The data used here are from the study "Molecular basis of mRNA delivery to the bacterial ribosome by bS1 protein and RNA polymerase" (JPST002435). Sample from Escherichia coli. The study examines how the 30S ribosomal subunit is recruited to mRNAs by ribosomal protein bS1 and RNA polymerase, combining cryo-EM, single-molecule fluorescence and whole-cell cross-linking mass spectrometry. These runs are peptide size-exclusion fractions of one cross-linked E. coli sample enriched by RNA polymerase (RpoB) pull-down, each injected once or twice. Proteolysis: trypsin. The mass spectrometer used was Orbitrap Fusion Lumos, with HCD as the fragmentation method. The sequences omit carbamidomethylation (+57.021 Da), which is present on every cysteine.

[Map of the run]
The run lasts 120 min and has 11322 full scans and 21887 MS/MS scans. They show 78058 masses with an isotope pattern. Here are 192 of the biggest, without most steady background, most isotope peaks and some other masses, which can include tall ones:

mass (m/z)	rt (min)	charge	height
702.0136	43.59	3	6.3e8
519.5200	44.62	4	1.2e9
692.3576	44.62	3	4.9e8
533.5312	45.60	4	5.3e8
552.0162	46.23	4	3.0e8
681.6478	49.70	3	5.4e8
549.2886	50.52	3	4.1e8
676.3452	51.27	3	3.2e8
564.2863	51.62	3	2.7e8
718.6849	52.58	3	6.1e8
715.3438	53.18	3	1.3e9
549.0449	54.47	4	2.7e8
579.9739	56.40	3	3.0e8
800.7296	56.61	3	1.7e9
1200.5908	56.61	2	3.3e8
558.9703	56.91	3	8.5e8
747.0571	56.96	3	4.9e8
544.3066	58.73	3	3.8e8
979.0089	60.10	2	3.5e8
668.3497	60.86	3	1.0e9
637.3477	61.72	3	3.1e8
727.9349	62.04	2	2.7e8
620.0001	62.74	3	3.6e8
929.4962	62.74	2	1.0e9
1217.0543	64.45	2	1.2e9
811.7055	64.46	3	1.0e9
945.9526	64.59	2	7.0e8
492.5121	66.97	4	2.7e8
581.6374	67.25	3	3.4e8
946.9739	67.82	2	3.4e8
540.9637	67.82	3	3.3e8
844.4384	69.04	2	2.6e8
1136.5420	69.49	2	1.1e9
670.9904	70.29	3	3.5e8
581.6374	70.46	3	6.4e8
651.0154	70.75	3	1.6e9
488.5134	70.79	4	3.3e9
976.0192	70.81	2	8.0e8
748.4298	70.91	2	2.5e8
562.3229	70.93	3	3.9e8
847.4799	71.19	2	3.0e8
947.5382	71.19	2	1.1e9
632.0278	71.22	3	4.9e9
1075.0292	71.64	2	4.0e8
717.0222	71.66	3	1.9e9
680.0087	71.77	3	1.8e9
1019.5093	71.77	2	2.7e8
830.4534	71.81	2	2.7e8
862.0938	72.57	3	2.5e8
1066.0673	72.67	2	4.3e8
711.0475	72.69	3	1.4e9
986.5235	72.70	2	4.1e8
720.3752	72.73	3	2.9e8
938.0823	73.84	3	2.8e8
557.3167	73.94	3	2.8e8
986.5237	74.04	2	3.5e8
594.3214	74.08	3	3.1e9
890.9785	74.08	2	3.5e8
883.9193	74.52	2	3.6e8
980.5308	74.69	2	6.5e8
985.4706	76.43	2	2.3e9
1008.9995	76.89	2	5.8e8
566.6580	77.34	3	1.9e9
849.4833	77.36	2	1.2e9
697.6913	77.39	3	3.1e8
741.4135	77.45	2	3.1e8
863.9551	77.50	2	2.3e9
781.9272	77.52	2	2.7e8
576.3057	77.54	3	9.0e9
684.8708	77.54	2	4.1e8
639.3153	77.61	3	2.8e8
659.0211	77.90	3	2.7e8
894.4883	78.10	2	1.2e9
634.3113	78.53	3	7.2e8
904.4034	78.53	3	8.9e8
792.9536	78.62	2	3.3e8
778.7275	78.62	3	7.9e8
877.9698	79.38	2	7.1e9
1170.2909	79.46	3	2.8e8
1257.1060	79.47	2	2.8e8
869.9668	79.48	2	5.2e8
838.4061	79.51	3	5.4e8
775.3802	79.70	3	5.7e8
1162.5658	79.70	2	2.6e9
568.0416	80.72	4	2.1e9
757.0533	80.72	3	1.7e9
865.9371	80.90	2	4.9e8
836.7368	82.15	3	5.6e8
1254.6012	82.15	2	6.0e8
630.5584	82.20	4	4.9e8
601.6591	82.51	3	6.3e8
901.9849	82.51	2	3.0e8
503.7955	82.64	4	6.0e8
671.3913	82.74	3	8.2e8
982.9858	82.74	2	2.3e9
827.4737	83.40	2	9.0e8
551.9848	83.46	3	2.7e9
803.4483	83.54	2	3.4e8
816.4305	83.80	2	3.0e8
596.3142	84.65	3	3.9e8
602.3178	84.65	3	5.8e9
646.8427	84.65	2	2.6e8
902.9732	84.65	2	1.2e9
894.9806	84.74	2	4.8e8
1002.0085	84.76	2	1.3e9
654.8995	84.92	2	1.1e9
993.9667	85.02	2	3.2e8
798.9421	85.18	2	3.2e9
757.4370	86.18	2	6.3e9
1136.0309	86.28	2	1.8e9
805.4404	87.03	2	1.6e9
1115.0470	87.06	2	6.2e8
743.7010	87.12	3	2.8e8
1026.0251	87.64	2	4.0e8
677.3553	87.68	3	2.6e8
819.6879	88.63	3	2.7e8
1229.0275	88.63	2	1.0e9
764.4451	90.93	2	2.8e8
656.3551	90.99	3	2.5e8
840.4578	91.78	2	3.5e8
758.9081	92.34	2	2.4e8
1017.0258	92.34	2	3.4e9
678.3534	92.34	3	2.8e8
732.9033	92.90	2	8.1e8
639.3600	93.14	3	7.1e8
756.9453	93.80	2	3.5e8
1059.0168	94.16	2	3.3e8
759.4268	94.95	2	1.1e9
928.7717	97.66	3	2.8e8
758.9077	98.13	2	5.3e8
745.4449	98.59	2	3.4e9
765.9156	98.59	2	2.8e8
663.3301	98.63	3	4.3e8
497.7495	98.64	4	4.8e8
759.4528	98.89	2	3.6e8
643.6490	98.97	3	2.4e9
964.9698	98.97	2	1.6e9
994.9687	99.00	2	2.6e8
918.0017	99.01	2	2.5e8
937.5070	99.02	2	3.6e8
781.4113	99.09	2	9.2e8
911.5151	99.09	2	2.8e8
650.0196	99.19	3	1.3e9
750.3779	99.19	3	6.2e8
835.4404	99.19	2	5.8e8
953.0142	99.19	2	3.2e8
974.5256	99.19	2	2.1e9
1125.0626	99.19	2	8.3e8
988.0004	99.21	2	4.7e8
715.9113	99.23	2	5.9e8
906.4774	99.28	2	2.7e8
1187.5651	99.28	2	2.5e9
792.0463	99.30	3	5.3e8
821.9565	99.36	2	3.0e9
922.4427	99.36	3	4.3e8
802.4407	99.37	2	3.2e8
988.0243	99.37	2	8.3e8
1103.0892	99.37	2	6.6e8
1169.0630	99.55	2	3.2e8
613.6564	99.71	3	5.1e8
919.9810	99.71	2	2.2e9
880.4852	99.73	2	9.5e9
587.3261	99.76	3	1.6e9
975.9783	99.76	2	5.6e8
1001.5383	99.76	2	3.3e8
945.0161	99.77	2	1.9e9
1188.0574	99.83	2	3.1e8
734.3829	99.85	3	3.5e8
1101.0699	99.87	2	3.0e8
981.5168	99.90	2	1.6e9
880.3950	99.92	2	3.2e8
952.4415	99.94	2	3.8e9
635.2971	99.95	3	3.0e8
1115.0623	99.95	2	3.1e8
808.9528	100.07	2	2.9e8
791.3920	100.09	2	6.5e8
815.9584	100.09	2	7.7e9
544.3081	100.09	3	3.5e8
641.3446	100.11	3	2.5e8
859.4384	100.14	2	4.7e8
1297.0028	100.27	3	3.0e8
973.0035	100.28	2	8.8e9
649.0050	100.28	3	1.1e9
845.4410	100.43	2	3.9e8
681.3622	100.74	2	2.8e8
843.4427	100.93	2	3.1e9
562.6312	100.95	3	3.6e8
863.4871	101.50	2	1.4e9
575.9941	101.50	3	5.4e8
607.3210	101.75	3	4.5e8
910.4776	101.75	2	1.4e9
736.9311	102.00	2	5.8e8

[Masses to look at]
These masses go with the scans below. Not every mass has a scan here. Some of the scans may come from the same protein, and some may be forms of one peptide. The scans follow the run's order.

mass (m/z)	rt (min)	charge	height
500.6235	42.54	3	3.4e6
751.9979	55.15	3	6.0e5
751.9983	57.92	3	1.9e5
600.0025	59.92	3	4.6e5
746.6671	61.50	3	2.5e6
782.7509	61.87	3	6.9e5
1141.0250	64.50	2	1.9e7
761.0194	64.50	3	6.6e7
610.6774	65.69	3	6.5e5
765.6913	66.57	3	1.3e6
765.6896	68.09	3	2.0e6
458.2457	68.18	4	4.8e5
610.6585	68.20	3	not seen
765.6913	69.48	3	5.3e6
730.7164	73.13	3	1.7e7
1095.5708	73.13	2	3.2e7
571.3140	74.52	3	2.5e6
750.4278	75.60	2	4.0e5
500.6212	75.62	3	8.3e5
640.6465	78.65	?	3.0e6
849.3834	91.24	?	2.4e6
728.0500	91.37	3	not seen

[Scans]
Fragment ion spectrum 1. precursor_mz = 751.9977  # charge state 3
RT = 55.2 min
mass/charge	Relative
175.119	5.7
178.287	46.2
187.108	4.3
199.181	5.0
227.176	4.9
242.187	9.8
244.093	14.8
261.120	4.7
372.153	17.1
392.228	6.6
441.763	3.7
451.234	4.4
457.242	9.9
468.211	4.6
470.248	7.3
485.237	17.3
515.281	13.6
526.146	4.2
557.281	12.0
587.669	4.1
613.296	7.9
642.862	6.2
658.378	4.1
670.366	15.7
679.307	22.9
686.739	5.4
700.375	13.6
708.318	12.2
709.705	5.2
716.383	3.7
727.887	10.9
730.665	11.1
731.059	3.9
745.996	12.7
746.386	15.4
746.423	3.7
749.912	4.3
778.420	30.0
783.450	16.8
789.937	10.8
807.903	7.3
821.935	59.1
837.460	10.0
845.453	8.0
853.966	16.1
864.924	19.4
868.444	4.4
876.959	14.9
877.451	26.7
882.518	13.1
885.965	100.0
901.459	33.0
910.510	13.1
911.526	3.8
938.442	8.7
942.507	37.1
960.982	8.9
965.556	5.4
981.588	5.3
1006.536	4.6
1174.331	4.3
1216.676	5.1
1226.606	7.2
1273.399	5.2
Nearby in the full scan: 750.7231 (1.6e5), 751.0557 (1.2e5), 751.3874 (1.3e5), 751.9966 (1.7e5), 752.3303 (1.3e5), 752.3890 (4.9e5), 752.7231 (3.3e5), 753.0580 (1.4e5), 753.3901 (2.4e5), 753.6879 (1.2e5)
Possible peptides: {"MSCM(+15.99)NCSDGDVVVLISHTGR": 0.95, "M(+15.99)SCMNCSDGDVVVLISHTGR": 0.05}
Localization is not certain.
Protein: HTH-type transcriptional regulator HexR (hexR, P46118)
Matched peaks, taking the likeliest candidate: 679.307 y18³⁺, 864.924 y16²⁺, 783.450 y7, 670.366 y6, 882.518 y8, 745.996 precursor-H2O³⁺, 708.318 y19³⁺, 557.281 y5, 730.665 precursor-CH4SO³⁺, 727.887 y14²⁺, 938.442 y17²⁺, 470.248 y4, 807.903 y15²⁺, 392.228 y7²⁺, 175.119 y1, 981.588 y9, 1273.399 b11, 1174.331 b10, 526.146 b4, 441.763 y8²⁺
Probable second peptide in the scan: AGDQIQSGVDAAIKPGNTLPM(+15.99)R/3 at m/z 752.39, with 244.093 b3, 372.153 b4, 485.237 b5, 613.296 b6, 901.459 y8, 1226.606 b13

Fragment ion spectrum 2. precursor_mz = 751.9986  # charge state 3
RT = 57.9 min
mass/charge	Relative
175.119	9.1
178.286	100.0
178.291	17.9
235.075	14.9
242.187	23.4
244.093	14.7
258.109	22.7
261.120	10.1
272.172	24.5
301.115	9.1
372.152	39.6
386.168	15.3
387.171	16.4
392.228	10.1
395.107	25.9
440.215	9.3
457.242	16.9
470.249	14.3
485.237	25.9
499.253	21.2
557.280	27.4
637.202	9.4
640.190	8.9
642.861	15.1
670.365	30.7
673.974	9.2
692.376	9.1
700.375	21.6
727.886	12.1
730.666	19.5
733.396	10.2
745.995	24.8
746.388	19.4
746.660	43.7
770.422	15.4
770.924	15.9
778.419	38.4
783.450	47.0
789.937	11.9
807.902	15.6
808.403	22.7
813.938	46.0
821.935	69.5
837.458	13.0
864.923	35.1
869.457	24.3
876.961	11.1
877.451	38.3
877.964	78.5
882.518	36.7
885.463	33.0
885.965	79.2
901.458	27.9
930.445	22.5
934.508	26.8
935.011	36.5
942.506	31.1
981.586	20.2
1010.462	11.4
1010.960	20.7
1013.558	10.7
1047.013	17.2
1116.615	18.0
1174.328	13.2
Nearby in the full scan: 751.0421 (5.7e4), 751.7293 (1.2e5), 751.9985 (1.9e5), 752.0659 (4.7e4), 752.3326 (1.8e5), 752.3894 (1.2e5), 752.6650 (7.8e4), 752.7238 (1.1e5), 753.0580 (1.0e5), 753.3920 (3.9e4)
The same precursor as scan 1, but 3 min later. A modification may sit on another residue here, which would move the fragments between the two sites. Shared peaks include that scan's y6, y7, y7²⁺, y8, y9, y14²⁺, y15²⁺ and y16²⁺.
Possible peptides: {"M(+15.99)SCMNCSDGDVVVLISHTGR": 0.99}
Protein: HTH-type transcriptional regulator HexR (hexR, P46118)
Matched peaks: 783.450 y7, 882.518 y8, 864.923 y16²⁺, 670.365 y6, 557.280 y5, 395.107 b3, 745.995 precursor-H2O³⁺, 808.403 y15²⁺+i, 930.445 y17²⁺, 1010.960 y18²⁺+i, 981.586 y9, 730.666 precursor-CH4SO³⁺, 807.902 y15²⁺, 235.075 b2, 470.249 y4, 1174.328 b10, 727.886 y14²⁺, 1010.462 y18²⁺, 392.228 y7²⁺, 673.974 y18³⁺, 175.119 y1, 640.190 b5
Probable second peptide in the scan: AGDQIQSGVDAAIKPGNTLPM(+15.99)R/3 at m/z 752.39, with 244.093 b3, 372.152 b4, 485.237 b5, 901.458 y8

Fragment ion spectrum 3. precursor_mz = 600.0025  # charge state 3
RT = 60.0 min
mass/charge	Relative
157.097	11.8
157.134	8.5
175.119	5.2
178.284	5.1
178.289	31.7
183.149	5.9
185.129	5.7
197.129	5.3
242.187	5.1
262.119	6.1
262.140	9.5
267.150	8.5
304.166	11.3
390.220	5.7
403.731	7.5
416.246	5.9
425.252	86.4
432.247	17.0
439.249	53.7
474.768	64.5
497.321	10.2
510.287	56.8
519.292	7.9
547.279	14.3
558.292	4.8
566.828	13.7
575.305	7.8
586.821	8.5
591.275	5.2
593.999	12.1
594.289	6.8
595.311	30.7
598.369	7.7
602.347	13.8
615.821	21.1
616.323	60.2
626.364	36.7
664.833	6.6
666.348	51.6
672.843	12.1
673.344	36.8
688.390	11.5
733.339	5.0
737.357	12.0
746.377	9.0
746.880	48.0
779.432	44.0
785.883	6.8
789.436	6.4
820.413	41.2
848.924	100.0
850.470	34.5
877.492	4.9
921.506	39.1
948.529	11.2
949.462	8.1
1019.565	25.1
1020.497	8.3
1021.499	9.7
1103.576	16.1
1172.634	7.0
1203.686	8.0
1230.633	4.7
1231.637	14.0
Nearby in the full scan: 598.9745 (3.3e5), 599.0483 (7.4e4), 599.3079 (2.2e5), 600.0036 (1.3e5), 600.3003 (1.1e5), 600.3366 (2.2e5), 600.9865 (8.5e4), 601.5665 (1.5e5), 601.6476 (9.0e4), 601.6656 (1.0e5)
Possible peptides: {"RIINEPT(-18.01)AAALAYGLDK": 0.85}
Protein: Chaperone protein DnaK (dnaK, P0A6Z0)
Matched peaks: 474.768 b9²⁺, 510.287 b10²⁺, 439.249 b8²⁺, 666.348 y6, 779.432 y7, 921.506 y9, 626.364 b5, 850.470 y8, 595.311 y5, 1019.565 b10, 432.247 y4, 602.347 b12²⁺, 566.828 b11²⁺, 593.999 precursor-H2O³⁺, 948.529 b9, 497.321 b4, 262.140 y2, 157.134 int AL-CO, 586.821 y12²⁺, 1203.686 b12, 598.369 a5, 403.731 b7²⁺, 1172.634 y12, 185.129 int AL, 390.220 y7²⁺, 877.492 b8

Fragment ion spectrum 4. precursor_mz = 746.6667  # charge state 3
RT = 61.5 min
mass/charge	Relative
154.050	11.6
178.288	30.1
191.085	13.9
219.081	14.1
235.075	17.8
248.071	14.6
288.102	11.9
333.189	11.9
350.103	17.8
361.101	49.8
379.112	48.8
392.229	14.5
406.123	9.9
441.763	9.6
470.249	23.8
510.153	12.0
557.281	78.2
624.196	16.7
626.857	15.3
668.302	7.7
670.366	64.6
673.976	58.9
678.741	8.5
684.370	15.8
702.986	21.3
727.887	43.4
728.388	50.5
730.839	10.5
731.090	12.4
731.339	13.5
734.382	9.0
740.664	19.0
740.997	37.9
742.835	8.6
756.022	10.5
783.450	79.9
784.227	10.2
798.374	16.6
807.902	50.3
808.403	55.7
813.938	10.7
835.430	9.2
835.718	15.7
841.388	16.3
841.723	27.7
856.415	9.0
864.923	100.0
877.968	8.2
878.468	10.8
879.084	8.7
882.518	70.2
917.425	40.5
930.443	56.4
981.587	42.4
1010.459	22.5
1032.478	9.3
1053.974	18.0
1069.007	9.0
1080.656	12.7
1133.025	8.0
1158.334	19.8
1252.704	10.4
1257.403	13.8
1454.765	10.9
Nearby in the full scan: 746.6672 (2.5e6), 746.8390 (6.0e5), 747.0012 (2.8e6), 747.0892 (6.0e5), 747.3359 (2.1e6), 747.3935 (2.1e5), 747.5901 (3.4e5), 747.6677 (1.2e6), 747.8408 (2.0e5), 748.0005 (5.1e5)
Against scan 1, this peptide measures about 15.99 Da lighter. Recurring here: scan 1's y7, y7²⁺, y8, y8²⁺, y9, y14²⁺, y15²⁺ and y16²⁺. Shifted by that mass, divided by the ion's charge: scan 1's b4 to 510.153, b10 to 1158.334, b11 to 1257.403, y17²⁺ to 930.443, y18³⁺ to 673.976.
Possible peptides: {"MSCMNCSDGDVVVLISHTGR": 0.99}
Protein: HTH-type transcriptional regulator HexR (hexR, P46118)
Matched peaks: 864.923 y16²⁺, 783.450 y7, 557.281 y5, 882.518 y8, 670.366 y6, 673.976 y18³⁺, 930.443 y17²⁺, 808.403 y15²⁺+i, 728.388 y14²⁺+i, 807.902 y15²⁺, 361.101 b3-H2O, 379.112 b3, 727.887 y14²⁺, 981.587 y9, 740.997 precursor-NH3³⁺, 470.249 y4, 1010.459 y18²⁺, 702.986 y19³⁺, 1158.334 b10, 740.664 precursor-H2O³⁺, 1053.974 y19²⁺, 624.196 b5, 684.370 y13²⁺, 626.857 y12²⁺, 248.071 int SC, 392.229 y7²⁺, 219.081 b2, 191.085 a2, 1257.403 b11, 1080.656 y10, 510.153 b4, 333.189 y3, 1454.765 y14, 1252.704 y12, 784.227 b6, 406.123 int CMN, 441.763 y8²⁺, 856.415 y16-NH3²⁺

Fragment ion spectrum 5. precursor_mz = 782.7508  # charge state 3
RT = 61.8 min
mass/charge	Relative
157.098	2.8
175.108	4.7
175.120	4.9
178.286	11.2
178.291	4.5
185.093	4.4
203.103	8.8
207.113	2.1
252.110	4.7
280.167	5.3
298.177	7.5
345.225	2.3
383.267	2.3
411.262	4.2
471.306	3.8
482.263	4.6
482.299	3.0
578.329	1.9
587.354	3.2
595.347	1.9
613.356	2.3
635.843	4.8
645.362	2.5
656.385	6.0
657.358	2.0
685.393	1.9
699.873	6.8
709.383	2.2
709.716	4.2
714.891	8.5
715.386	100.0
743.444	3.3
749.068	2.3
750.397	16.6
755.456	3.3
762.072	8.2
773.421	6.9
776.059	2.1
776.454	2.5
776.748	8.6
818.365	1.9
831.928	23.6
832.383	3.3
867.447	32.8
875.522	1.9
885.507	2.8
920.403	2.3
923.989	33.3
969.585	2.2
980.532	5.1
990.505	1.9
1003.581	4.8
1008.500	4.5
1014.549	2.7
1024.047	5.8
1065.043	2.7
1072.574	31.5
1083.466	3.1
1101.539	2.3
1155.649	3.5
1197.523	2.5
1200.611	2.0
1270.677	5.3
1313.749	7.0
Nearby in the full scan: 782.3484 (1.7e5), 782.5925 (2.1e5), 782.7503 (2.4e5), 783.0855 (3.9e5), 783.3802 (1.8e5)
Possible peptides: {"TTPSIIAYTQDGETLVGQPAKR": 0.99}
Protein: Chaperone protein DnaK (dnaK, P0A6Z0)
Matched peaks: 715.386 y20³⁺, 923.989 y17²⁺, 867.447 y16²⁺, 1072.574 y20²⁺, 831.928 y15²⁺, 750.397 y14²⁺, 203.103 b2, 776.748 precursor-H2O³⁺, 298.177 int PSI, 699.873 y13²⁺, 656.385 y6, 1024.047 y19²⁺, 1270.677 y12, 280.167 int PSI-H2O, 980.532 y18²⁺, 175.120 y1, 635.843 y12²⁺, 175.108 a2, 482.263 b5-H2O, 185.093 b2-H2O, 411.262 int PSII, 471.306 y4, 1155.649 y11, 755.456 y7, 482.299 int PSIIA, 157.098 int VG, 645.362 int PSIIAY, 613.356 b6, 749.068 y21³⁺, 969.585 y9, 595.347 b6-H2O, 578.329 y11²⁺

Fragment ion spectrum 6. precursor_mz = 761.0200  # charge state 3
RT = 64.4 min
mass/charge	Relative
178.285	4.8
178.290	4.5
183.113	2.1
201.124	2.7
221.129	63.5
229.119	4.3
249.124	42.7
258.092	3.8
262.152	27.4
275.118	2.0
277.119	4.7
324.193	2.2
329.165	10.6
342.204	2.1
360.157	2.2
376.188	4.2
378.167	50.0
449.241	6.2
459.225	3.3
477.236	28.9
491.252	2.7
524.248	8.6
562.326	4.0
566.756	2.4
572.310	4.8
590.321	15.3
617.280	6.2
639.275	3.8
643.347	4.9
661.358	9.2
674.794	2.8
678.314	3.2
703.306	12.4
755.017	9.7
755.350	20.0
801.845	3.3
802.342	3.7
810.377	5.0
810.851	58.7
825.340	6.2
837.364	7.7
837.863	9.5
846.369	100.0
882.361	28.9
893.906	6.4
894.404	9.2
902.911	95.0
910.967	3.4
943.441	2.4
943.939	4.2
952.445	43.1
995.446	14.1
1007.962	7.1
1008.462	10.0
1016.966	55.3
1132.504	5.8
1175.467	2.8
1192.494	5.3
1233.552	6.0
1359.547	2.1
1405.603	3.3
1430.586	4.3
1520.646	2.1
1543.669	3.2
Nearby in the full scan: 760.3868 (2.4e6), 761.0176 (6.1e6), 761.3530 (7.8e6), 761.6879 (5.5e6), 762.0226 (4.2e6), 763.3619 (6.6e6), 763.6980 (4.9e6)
Possible peptides: {"TFEVLATNGDTHLGGEDFDSR": 0.99}
Protein: Chaperone protein DnaK (dnaK, P0A6Z0)
Matched peaks: 846.369 y16²⁺, 902.911 y17²⁺, 221.129 a2, 810.851 y15²⁺, 1016.966 y19²⁺, 378.167 b3, 952.445 y18²⁺, 249.124 b2, 882.361 y8, 477.236 b4, 262.152 y2, 755.350 precursor-NH3³⁺, 590.321 b5, 995.446 y9, 703.306 y13²⁺, 1008.462 y19-NH3²⁺, 755.017 precursor-H2O³⁺, 837.863 y16-NH3²⁺, 661.358 b6, 894.404 y17-NH3²⁺, 524.248 y4, 837.364 y16-H2O²⁺, 1007.962 y19-H2O²⁺, 893.906 y17-H2O²⁺, 449.241 a4, 825.340 y7, 617.280 y11²⁺, 1233.552 y11, 1132.504 y10, 643.347 b6-H2O, 572.310 b5-H2O, 277.119 int FE, 229.119 int EV, 376.188 int FEV, 943.939 b18-H2O²⁺, 562.326 a5, 639.275 y5, 802.342 y15-NH3²⁺, 801.845 y15-H2O²⁺, 459.225 b4-H2O, 1405.603 y13, 678.314 y19³⁺, 674.794 y12²⁺, 201.124 int EV-CO, 566.756 y10²⁺, 943.441 y18-H2O²⁺, 324.193 int EVL-H2O, 360.157 b3-H2O, 342.204 int EVL

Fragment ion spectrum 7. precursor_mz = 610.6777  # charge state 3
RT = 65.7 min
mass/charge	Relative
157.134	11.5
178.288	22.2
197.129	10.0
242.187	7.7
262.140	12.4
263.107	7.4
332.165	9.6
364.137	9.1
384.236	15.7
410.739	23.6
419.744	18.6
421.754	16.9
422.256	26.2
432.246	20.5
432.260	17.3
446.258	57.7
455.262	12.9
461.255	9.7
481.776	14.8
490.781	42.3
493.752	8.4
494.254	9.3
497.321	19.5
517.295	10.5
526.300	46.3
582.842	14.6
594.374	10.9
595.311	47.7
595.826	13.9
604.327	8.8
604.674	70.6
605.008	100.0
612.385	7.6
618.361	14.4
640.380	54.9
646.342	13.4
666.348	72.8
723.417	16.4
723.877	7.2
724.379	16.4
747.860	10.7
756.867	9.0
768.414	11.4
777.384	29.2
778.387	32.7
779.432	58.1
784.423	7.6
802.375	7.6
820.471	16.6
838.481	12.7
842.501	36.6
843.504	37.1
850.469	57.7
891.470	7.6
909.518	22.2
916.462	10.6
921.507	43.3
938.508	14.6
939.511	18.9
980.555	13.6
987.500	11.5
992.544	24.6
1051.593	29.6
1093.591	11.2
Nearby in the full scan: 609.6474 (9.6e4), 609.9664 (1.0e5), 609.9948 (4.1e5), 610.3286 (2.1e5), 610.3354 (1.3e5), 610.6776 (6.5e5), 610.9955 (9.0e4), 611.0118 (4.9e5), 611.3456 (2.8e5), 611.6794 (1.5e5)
Compared with scan 3, this peptide measures about 32.03 Da heavier. Shared peaks include that scan's b4, y2, y4, y5, y6, y7, y8 and y9. Moved by the same mass, divided by the ion's charge: that scan's b7²⁺ to 419.744, b8 to 909.518, b8²⁺ to 455.262, b9 to 980.555, b9²⁺ to 490.781.
Possible peptides: {"RIINE(+14.02)PTAAALAYGLDK": 0.90}
Protein: Chaperone protein DnaK (dnaK, P0A6Z0)
Matched peaks: 605.008 precursor-NH3³⁺, 666.348 y6, 604.674 precursor-H2O³⁺, 779.432 y7, 446.258 b8-H2O²⁺, 850.469 y8, 640.380 b5, 595.311 y5, 526.300 b10²⁺, 921.507 y9, 490.781 b9²⁺, 1051.593 b10, 992.544 y10, 410.739 b7-H2O²⁺, 909.518 b8, 432.246 y4, 497.321 b4, 419.744 b7²⁺, 820.471 b7-H2O, 724.379 y14²⁺, 481.776 b9-H2O²⁺, 582.842 b11²⁺, 618.361 b12²⁺, 595.826 y12²⁺, 980.555 b9, 455.262 b8²⁺, 838.481 b7, 262.140 y2, 1093.591 y11, 517.295 b10-H2O²⁺, 461.255 y9²⁺, 612.385 a5

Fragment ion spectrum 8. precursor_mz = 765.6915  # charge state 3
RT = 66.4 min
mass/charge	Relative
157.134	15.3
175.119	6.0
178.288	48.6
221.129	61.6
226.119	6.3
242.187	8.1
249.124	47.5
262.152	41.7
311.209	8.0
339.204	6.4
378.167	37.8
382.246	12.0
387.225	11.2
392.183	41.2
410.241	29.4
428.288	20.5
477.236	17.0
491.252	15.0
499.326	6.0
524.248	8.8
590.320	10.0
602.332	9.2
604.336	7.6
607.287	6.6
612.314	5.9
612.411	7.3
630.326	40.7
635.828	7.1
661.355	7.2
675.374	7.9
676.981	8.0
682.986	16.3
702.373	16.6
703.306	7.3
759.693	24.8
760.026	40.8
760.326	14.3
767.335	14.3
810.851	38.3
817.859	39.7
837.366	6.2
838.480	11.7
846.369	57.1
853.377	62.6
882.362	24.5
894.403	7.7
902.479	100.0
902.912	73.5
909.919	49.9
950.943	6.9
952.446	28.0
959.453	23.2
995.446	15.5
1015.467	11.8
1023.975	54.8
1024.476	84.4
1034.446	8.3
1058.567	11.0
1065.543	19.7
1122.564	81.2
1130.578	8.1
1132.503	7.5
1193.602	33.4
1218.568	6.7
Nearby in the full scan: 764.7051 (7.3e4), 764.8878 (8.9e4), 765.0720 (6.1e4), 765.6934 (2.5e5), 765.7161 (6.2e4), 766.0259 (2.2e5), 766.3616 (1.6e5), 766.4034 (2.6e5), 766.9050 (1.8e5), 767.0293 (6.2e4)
Compared with scan 6, the neutral mass is about 14.01 Da heavier. The peaks in common include that scan's y8, y9, y10, y13²⁺, y15²⁺, y16²⁺, y17²⁺ and y18²⁺. Moved by the same mass, divided by the ion's charge: that scan's b3 to 392.183, b4 to 491.252, b5 to 604.336, b6 to 675.374, y19²⁺ to 1023.975.
Possible peptides: {"TFE(+14.02)VLATNGDTHLGGEDFDSR": 0.75}
Protein: Chaperone protein DnaK (dnaK, P0A6Z0), if the peptide is right
Matched peaks: 1024.476 y19²⁺+i, 902.912 y17²⁺, 221.129 a2, 846.369 y16²⁺, 1023.975 y19²⁺, 249.124 b2, 262.152 y2, 392.183 b3, 760.026 precursor-H2O³⁺+i, 810.851 y15²⁺, 952.446 y18²⁺, 759.693 precursor-H2O³⁺, 882.362 y8, 682.986 y19³⁺, 995.446 y9, 491.252 b4, 760.326 y14²⁺, 1015.467 y19-NH3²⁺, 524.248 y4, 675.374 b6, 894.403 y17-NH3²⁺, 604.336 b5, 1132.503 y10, 703.306 y13²⁺, 950.943 b18-H2O²⁺, 837.366 y16-H2O²⁺, 175.119 y1

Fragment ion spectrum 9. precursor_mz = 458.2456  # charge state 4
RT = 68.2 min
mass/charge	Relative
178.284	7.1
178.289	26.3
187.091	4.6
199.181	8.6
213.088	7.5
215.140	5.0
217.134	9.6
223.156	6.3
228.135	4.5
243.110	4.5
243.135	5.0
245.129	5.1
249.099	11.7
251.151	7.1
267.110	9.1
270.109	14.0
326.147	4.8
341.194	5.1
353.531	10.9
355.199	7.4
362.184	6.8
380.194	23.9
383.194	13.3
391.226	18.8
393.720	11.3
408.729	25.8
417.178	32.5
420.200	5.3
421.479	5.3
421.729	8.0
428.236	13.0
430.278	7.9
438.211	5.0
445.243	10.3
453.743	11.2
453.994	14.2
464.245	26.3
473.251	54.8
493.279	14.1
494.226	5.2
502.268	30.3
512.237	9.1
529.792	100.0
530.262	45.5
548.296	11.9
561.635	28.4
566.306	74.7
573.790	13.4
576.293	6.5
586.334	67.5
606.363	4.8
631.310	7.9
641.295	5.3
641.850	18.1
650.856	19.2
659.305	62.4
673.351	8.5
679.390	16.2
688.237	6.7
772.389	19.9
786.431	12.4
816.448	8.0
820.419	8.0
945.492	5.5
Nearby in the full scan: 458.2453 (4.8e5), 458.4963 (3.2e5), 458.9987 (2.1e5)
Possible peptides: {"FPDGLELIEHIPQGHK": 0.99}
Protein: Galactarate dehydratase (L-threo-forming) (garD, P39829)
Matched peaks: 529.792 y9²⁺, 566.306 y5, 586.334 y10²⁺, 659.305 b6, 473.251 y8²⁺, 530.262 b5, 417.178 b4, 502.268 a5, 561.635 y15³⁺, 464.245 y8-H2O²⁺, 408.729 y7²⁺, 380.194 int IEH, 772.389 b7, 650.856 y11²⁺, 391.226 y10³⁺, 641.850 y11-H2O²⁺, 679.390 y6, 453.994 precursor-H2O⁴⁺+i, 493.279 int LIEH, 270.109 int PDG, 383.194 int PDGL, 249.099 int EH-H2O, 453.743 precursor-H2O⁴⁺, 353.531 y9³⁺, 217.134 a2, 267.110 int EH, 512.237 int PDGLE, 421.729 y15⁴⁺+i, 816.448 y7, 631.310 a6, 213.088 int PD, 251.151 int HI, 362.184 int IEH-H2O, 576.293 b10²⁺, 223.156 int HI-CO, 945.492 y8, 420.200 int PQGH, 421.479 y15⁴⁺, 641.295 b6-H2O, 245.129 b2, 341.194 y3, 243.135 int LE, 215.140 int LE-CO

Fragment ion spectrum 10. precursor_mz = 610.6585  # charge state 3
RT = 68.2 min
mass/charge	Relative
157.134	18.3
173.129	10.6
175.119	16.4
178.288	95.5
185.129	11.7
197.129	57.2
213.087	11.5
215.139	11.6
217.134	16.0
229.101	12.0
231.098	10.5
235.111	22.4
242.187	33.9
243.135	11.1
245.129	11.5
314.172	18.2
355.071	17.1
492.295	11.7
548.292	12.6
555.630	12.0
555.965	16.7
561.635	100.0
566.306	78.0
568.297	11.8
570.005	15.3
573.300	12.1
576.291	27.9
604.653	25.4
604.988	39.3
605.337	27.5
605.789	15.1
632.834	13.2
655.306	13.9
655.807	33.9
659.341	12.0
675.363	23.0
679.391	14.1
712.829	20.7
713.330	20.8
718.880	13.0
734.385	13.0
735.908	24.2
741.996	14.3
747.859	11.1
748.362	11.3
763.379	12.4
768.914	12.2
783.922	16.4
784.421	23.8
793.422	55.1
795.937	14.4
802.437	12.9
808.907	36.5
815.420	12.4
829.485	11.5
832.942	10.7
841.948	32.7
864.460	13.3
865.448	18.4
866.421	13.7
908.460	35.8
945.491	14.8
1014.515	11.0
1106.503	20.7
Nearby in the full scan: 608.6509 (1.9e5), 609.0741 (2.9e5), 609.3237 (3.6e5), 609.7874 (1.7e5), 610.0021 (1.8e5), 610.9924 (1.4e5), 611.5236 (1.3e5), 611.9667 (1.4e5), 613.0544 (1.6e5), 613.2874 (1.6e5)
Same neutral mass as scan 9, at another charge and at about the same time. Recurring here: that scan's b2, b10²⁺, y5, y6, y8 and y15³⁺.
Possible peptides: {"FPDGLELIEHIPQGHK": 0.90}
Protein: Galactarate dehydratase (L-threo-forming) (garD, P39829)
Matched peaks: 561.635 y15³⁺, 566.306 y5, 793.422 y14²⁺, 604.988 precursor-NH3³⁺, 841.948 y15²⁺, 576.291 b10²⁺, 604.653 precursor-H2O³⁺, 735.908 y13²⁺, 784.421 y14-H2O²⁺, 217.134 a2, 945.491 y8, 679.391 y6, 632.834 b11²⁺, 245.129 b2, 1014.515 b9, 832.942 y15-H2O²⁺

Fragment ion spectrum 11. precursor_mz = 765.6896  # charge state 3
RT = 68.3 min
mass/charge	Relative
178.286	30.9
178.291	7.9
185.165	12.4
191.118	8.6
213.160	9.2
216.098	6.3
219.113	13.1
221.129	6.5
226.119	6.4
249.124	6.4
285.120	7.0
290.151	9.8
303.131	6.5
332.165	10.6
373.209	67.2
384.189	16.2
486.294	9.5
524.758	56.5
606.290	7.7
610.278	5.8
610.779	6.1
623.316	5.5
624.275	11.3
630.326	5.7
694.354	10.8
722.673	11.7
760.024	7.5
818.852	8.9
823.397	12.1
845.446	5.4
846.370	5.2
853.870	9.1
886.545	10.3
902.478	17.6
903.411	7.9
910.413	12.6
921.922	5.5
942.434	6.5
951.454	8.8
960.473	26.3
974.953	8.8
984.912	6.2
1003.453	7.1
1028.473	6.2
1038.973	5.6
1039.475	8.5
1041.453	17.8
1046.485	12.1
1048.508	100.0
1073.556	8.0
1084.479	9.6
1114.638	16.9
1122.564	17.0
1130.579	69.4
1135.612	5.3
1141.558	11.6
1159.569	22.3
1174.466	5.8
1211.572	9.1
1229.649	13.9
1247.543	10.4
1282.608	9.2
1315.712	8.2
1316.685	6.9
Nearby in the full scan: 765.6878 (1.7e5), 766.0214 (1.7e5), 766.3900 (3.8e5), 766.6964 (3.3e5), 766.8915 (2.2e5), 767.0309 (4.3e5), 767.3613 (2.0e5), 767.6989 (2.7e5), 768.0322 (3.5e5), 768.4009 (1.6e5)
Possible peptides: no peptide assigned

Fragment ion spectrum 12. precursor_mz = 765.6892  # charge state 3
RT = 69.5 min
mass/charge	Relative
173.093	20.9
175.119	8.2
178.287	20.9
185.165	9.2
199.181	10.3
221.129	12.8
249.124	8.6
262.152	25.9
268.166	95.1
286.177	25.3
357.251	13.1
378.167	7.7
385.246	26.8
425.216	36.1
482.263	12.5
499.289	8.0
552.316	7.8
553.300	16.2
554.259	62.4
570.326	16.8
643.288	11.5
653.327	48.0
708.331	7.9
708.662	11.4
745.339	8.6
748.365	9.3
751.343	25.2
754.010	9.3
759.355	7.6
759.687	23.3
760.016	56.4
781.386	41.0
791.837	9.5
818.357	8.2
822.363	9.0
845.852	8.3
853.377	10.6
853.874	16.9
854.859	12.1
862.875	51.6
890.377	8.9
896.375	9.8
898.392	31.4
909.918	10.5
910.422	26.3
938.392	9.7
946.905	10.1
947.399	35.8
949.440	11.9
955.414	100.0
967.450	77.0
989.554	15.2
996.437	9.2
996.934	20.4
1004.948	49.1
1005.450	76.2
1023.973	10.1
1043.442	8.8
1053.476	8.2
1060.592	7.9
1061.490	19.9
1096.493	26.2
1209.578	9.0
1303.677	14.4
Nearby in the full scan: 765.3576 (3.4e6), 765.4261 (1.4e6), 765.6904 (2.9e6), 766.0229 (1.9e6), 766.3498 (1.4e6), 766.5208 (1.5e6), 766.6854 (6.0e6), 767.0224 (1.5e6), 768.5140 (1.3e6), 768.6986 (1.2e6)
Possible peptides: no confident match

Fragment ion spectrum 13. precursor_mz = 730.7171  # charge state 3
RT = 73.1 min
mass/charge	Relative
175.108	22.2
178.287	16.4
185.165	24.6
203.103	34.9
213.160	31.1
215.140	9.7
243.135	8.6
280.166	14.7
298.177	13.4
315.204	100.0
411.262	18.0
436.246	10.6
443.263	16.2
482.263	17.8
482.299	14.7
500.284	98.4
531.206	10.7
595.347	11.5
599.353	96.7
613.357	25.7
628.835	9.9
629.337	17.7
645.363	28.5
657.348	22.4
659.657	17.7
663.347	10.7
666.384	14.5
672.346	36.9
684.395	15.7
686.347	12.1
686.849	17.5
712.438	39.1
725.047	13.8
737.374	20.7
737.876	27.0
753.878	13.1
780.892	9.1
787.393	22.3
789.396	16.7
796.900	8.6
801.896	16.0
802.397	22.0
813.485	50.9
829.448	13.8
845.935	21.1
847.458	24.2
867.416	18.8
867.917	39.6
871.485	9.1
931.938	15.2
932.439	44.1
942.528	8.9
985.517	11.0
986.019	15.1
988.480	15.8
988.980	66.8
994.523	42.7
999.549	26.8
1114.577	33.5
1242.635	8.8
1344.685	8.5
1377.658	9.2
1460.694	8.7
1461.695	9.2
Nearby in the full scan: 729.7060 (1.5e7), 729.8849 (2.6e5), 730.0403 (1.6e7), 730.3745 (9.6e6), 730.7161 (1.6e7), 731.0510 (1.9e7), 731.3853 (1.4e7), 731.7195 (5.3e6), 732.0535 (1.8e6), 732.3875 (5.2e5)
Relative to scan 5, this peptide measures about 156.10 Da lighter. Shared peaks include scan 5's b2 and b6. Moved by the same mass: that scan's y4 to 315.204 (y3 here), y6 to 500.284 (y5 here), y7 to 599.353 (y6 here), y9 to 813.485 (y8 here), y11 to 999.549 (y10 here).
Possible peptides: {"TTPSIIAYTQDGETLVGQPAK": 0.99}
Protein: Chaperone protein DnaK (dnaK, P0A6Z0)
Matched peaks: 315.204 y3, 500.284 y5, 599.353 y6, 813.485 y8, 994.523 y19²⁺, 712.438 y7, 672.346 y13²⁺, 203.103 b2, 1114.577 y11, 213.160 int LV, 645.363 int PSIIAY, 999.549 y10, 613.357 b6, 185.165 int LV-CO, 847.458 b8, 175.108 a2, 845.935 y16²⁺, 411.262 int PSII, 482.263 b5-H2O, 789.396 y15²⁺, 443.263 y4, 684.395 b7, 986.019 y19-NH3²⁺, 482.299 int PSIIA, 666.384 b7-H2O, 829.448 b8-H2O, 725.047 precursor-NH3³⁺, 298.177 y3-NH3, 753.878 y14²⁺, 595.347 b6-H2O, 985.517 y19-H2O²⁺, 663.347 y13-H2O²⁺, 215.140 int TL, 1377.658 b13, 1461.695 b14-H2O+i, 942.528 y9, 1242.635 y12, 1460.694 b14-H2O

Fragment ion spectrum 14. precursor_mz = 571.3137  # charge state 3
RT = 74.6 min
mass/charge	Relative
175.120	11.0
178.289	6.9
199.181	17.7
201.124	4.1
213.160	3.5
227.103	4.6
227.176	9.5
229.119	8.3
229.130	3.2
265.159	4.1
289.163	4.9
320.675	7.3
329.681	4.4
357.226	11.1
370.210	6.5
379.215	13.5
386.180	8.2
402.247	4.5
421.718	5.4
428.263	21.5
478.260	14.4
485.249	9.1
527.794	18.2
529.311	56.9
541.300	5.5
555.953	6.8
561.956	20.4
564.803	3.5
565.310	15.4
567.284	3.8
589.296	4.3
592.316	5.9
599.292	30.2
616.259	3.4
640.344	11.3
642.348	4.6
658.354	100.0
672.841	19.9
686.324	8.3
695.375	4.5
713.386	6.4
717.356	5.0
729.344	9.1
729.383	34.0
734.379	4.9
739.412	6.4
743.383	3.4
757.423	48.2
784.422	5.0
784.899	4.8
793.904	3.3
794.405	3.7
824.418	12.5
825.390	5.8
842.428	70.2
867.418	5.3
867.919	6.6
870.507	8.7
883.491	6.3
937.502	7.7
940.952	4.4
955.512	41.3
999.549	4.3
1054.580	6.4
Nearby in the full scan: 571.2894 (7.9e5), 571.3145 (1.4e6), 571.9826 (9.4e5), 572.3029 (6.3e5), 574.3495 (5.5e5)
Possible peptides: {"ELTPAAVTGTLT(+27.99)TPVGR": 0.40}
Protein: Aspartate-semialdehyde dehydrogenase (asd, P0A9R0), if the peptide is right
Matched peaks: 658.354 y6, 529.311 y5, 428.263 y4, 565.310 y11²⁺, 640.344 y6-H2O, 175.120 y1, 320.675 y6-H2O²⁺, 1054.580 b11, 592.316 y12-NH3²⁺, 329.681 y6²⁺, 265.159 y5²⁺

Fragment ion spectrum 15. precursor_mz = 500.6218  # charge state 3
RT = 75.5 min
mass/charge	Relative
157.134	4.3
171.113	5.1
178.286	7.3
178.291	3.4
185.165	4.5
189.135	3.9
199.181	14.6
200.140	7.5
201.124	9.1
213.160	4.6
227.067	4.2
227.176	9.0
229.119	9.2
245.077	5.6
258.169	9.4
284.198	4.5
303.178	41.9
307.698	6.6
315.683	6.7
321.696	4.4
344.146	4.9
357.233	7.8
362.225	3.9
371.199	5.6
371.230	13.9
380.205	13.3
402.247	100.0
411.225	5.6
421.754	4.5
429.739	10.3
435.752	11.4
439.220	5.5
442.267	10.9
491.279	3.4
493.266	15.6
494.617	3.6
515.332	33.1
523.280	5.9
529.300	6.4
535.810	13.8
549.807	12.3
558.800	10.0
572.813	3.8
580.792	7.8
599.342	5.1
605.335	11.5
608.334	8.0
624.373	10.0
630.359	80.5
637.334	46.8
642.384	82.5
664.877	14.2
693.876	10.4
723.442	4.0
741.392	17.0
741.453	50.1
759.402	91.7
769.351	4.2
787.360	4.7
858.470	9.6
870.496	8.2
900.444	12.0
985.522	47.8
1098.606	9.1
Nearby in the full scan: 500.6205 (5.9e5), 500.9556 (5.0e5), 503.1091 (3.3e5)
Possible peptides: {"AKLESLVEDLVNR(+14.02)": 0.90}
Protein: Chaperone protein DnaK (dnaK, P0A6Z0)
Matched peaks: 402.247 y3, 759.402 y6, 642.384 b6, 630.359 y5, 741.453 b7, 985.522 b9, 303.178 y2, 515.332 y4, 741.392 y6-H2O, 493.266 b9²⁺, 371.230 b7²⁺, 380.205 y6²⁺, 549.807 b10²⁺, 435.752 b8²⁺, 442.267 b4, 429.739 y7²⁺, 624.373 b6-H2O, 858.470 y7, 258.169 y4²⁺, 229.119 int VE, 1098.606 b10, 201.124 int SL, 870.496 b8, 200.140 b2, 315.683 y5²⁺, 529.300 b5, 371.199 y6-H2O²⁺, 245.077 int ED, 599.342 b11²⁺, 344.146 int VED, 213.160 int LV, 185.165 int LV-CO, 321.696 b6²⁺, 227.067 int ED-H2O, 723.442 b7-H2O, 362.225 b7-H2O²⁺, 189.135 y1, 494.617 precursor-H2O³⁺

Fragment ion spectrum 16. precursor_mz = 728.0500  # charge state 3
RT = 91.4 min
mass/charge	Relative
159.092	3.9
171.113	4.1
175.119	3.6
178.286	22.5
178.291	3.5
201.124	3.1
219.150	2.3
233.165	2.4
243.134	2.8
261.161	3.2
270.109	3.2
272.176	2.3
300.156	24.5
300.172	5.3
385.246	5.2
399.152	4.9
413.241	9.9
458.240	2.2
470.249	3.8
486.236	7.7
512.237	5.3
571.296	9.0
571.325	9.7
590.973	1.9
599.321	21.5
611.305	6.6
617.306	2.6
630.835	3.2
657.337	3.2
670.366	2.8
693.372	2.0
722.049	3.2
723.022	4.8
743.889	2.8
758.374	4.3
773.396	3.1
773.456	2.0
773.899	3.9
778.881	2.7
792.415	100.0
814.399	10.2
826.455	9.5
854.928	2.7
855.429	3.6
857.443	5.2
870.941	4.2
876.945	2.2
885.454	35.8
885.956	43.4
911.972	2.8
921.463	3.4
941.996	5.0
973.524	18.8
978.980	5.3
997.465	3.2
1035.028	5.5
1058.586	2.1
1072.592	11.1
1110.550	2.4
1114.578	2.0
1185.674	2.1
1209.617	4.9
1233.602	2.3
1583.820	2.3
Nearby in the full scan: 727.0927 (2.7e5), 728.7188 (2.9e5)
Possible peptides: {"IGELWPGDEIVFVGVTSAHR": 0.99}
Protein: Molybdopterin synthase catalytic subunit (moaE, P30749)
Matched peaks: 792.415 y15²⁺, 885.956 y16²⁺+i, 885.454 y16²⁺, 300.156 b3, 599.321 b5, 973.524 y9, 1072.592 y10, 413.241 b4, 571.325 a5, 826.455 y8, 571.296 y5, 486.236 int GELW, 611.305 int PGDEIV, 1035.028 y19²⁺, 512.237 int PGDEI, 300.172 int LW, 385.246 a4, 941.996 y17²⁺, 1209.617 b11, 399.152 int PGDE, 171.113 b2, 159.092 Imm-W, 470.249 y4, 175.119 y1, 997.465 b9, 722.049 precursor-H2O³⁺, 270.109 int PGD, 201.124 int VT, 743.889 y14²⁺, 243.134 int EL, 670.366 y6, 1110.550 b10, 272.176 int LW-CO, 1583.820 y15, 876.945 y16-NH3²⁺, 1185.674 y11

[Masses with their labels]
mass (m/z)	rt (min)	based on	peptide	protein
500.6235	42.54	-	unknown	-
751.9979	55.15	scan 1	MSCM(+15.99)NCSDGDVVVLISHTGR (site uncertain)	hexR
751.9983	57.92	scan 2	M(+15.99)SCMNCSDGDVVVLISHTGR	hexR
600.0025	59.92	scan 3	RIINEPT(-18.01)AAALAYGLDK	dnaK
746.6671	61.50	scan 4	MSCMNCSDGDVVVLISHTGR	hexR
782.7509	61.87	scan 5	TTPSIIAYTQDGETLVGQPAKR	dnaK
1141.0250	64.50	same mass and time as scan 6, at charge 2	TFEVLATNGDTHLGGEDFDSR	dnaK
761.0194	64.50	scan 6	TFEVLATNGDTHLGGEDFDSR	dnaK
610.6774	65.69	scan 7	RIINE(+14.02)PTAAALAYGLDK	dnaK
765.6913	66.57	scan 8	TFE(+14.02)VLATNGDTHLGGEDFDSR (uncertain)	dnaK, if the peptide is right
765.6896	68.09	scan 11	unknown	-
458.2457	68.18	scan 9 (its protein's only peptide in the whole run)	FPDGLELIEHIPQGHK	garD (rests on one peptide)
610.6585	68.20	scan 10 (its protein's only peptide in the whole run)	FPDGLELIEHIPQGHK	garD (rests on one peptide)
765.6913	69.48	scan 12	unknown	-
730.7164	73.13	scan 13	TTPSIIAYTQDGETLVGQPAK	dnaK
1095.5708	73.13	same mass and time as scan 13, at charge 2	TTPSIIAYTQDGETLVGQPAK	dnaK
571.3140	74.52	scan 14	ELTPAAVTGTLT(+27.99)TPVGR (only a guess)	asd, if the peptide is right
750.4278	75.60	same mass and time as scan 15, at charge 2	AKLESLVEDLVNR(+14.02)	dnaK
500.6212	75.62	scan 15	AKLESLVEDLVNR(+14.02)	dnaK
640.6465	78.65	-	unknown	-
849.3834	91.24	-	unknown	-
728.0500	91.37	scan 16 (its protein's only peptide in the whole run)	IGELWPGDEIVFVGVTSAHR	moaE (rests on one peptide)

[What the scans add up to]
- Scans 3, 5, 6, 7, 13 and 15: 5 peptides of Chaperone protein DnaK (dnaK, P0A6Z0). These scans cover residues 35-56, 167-183, 215-235 and 303-315 of its 638 residues. Scan 8 may belong here too.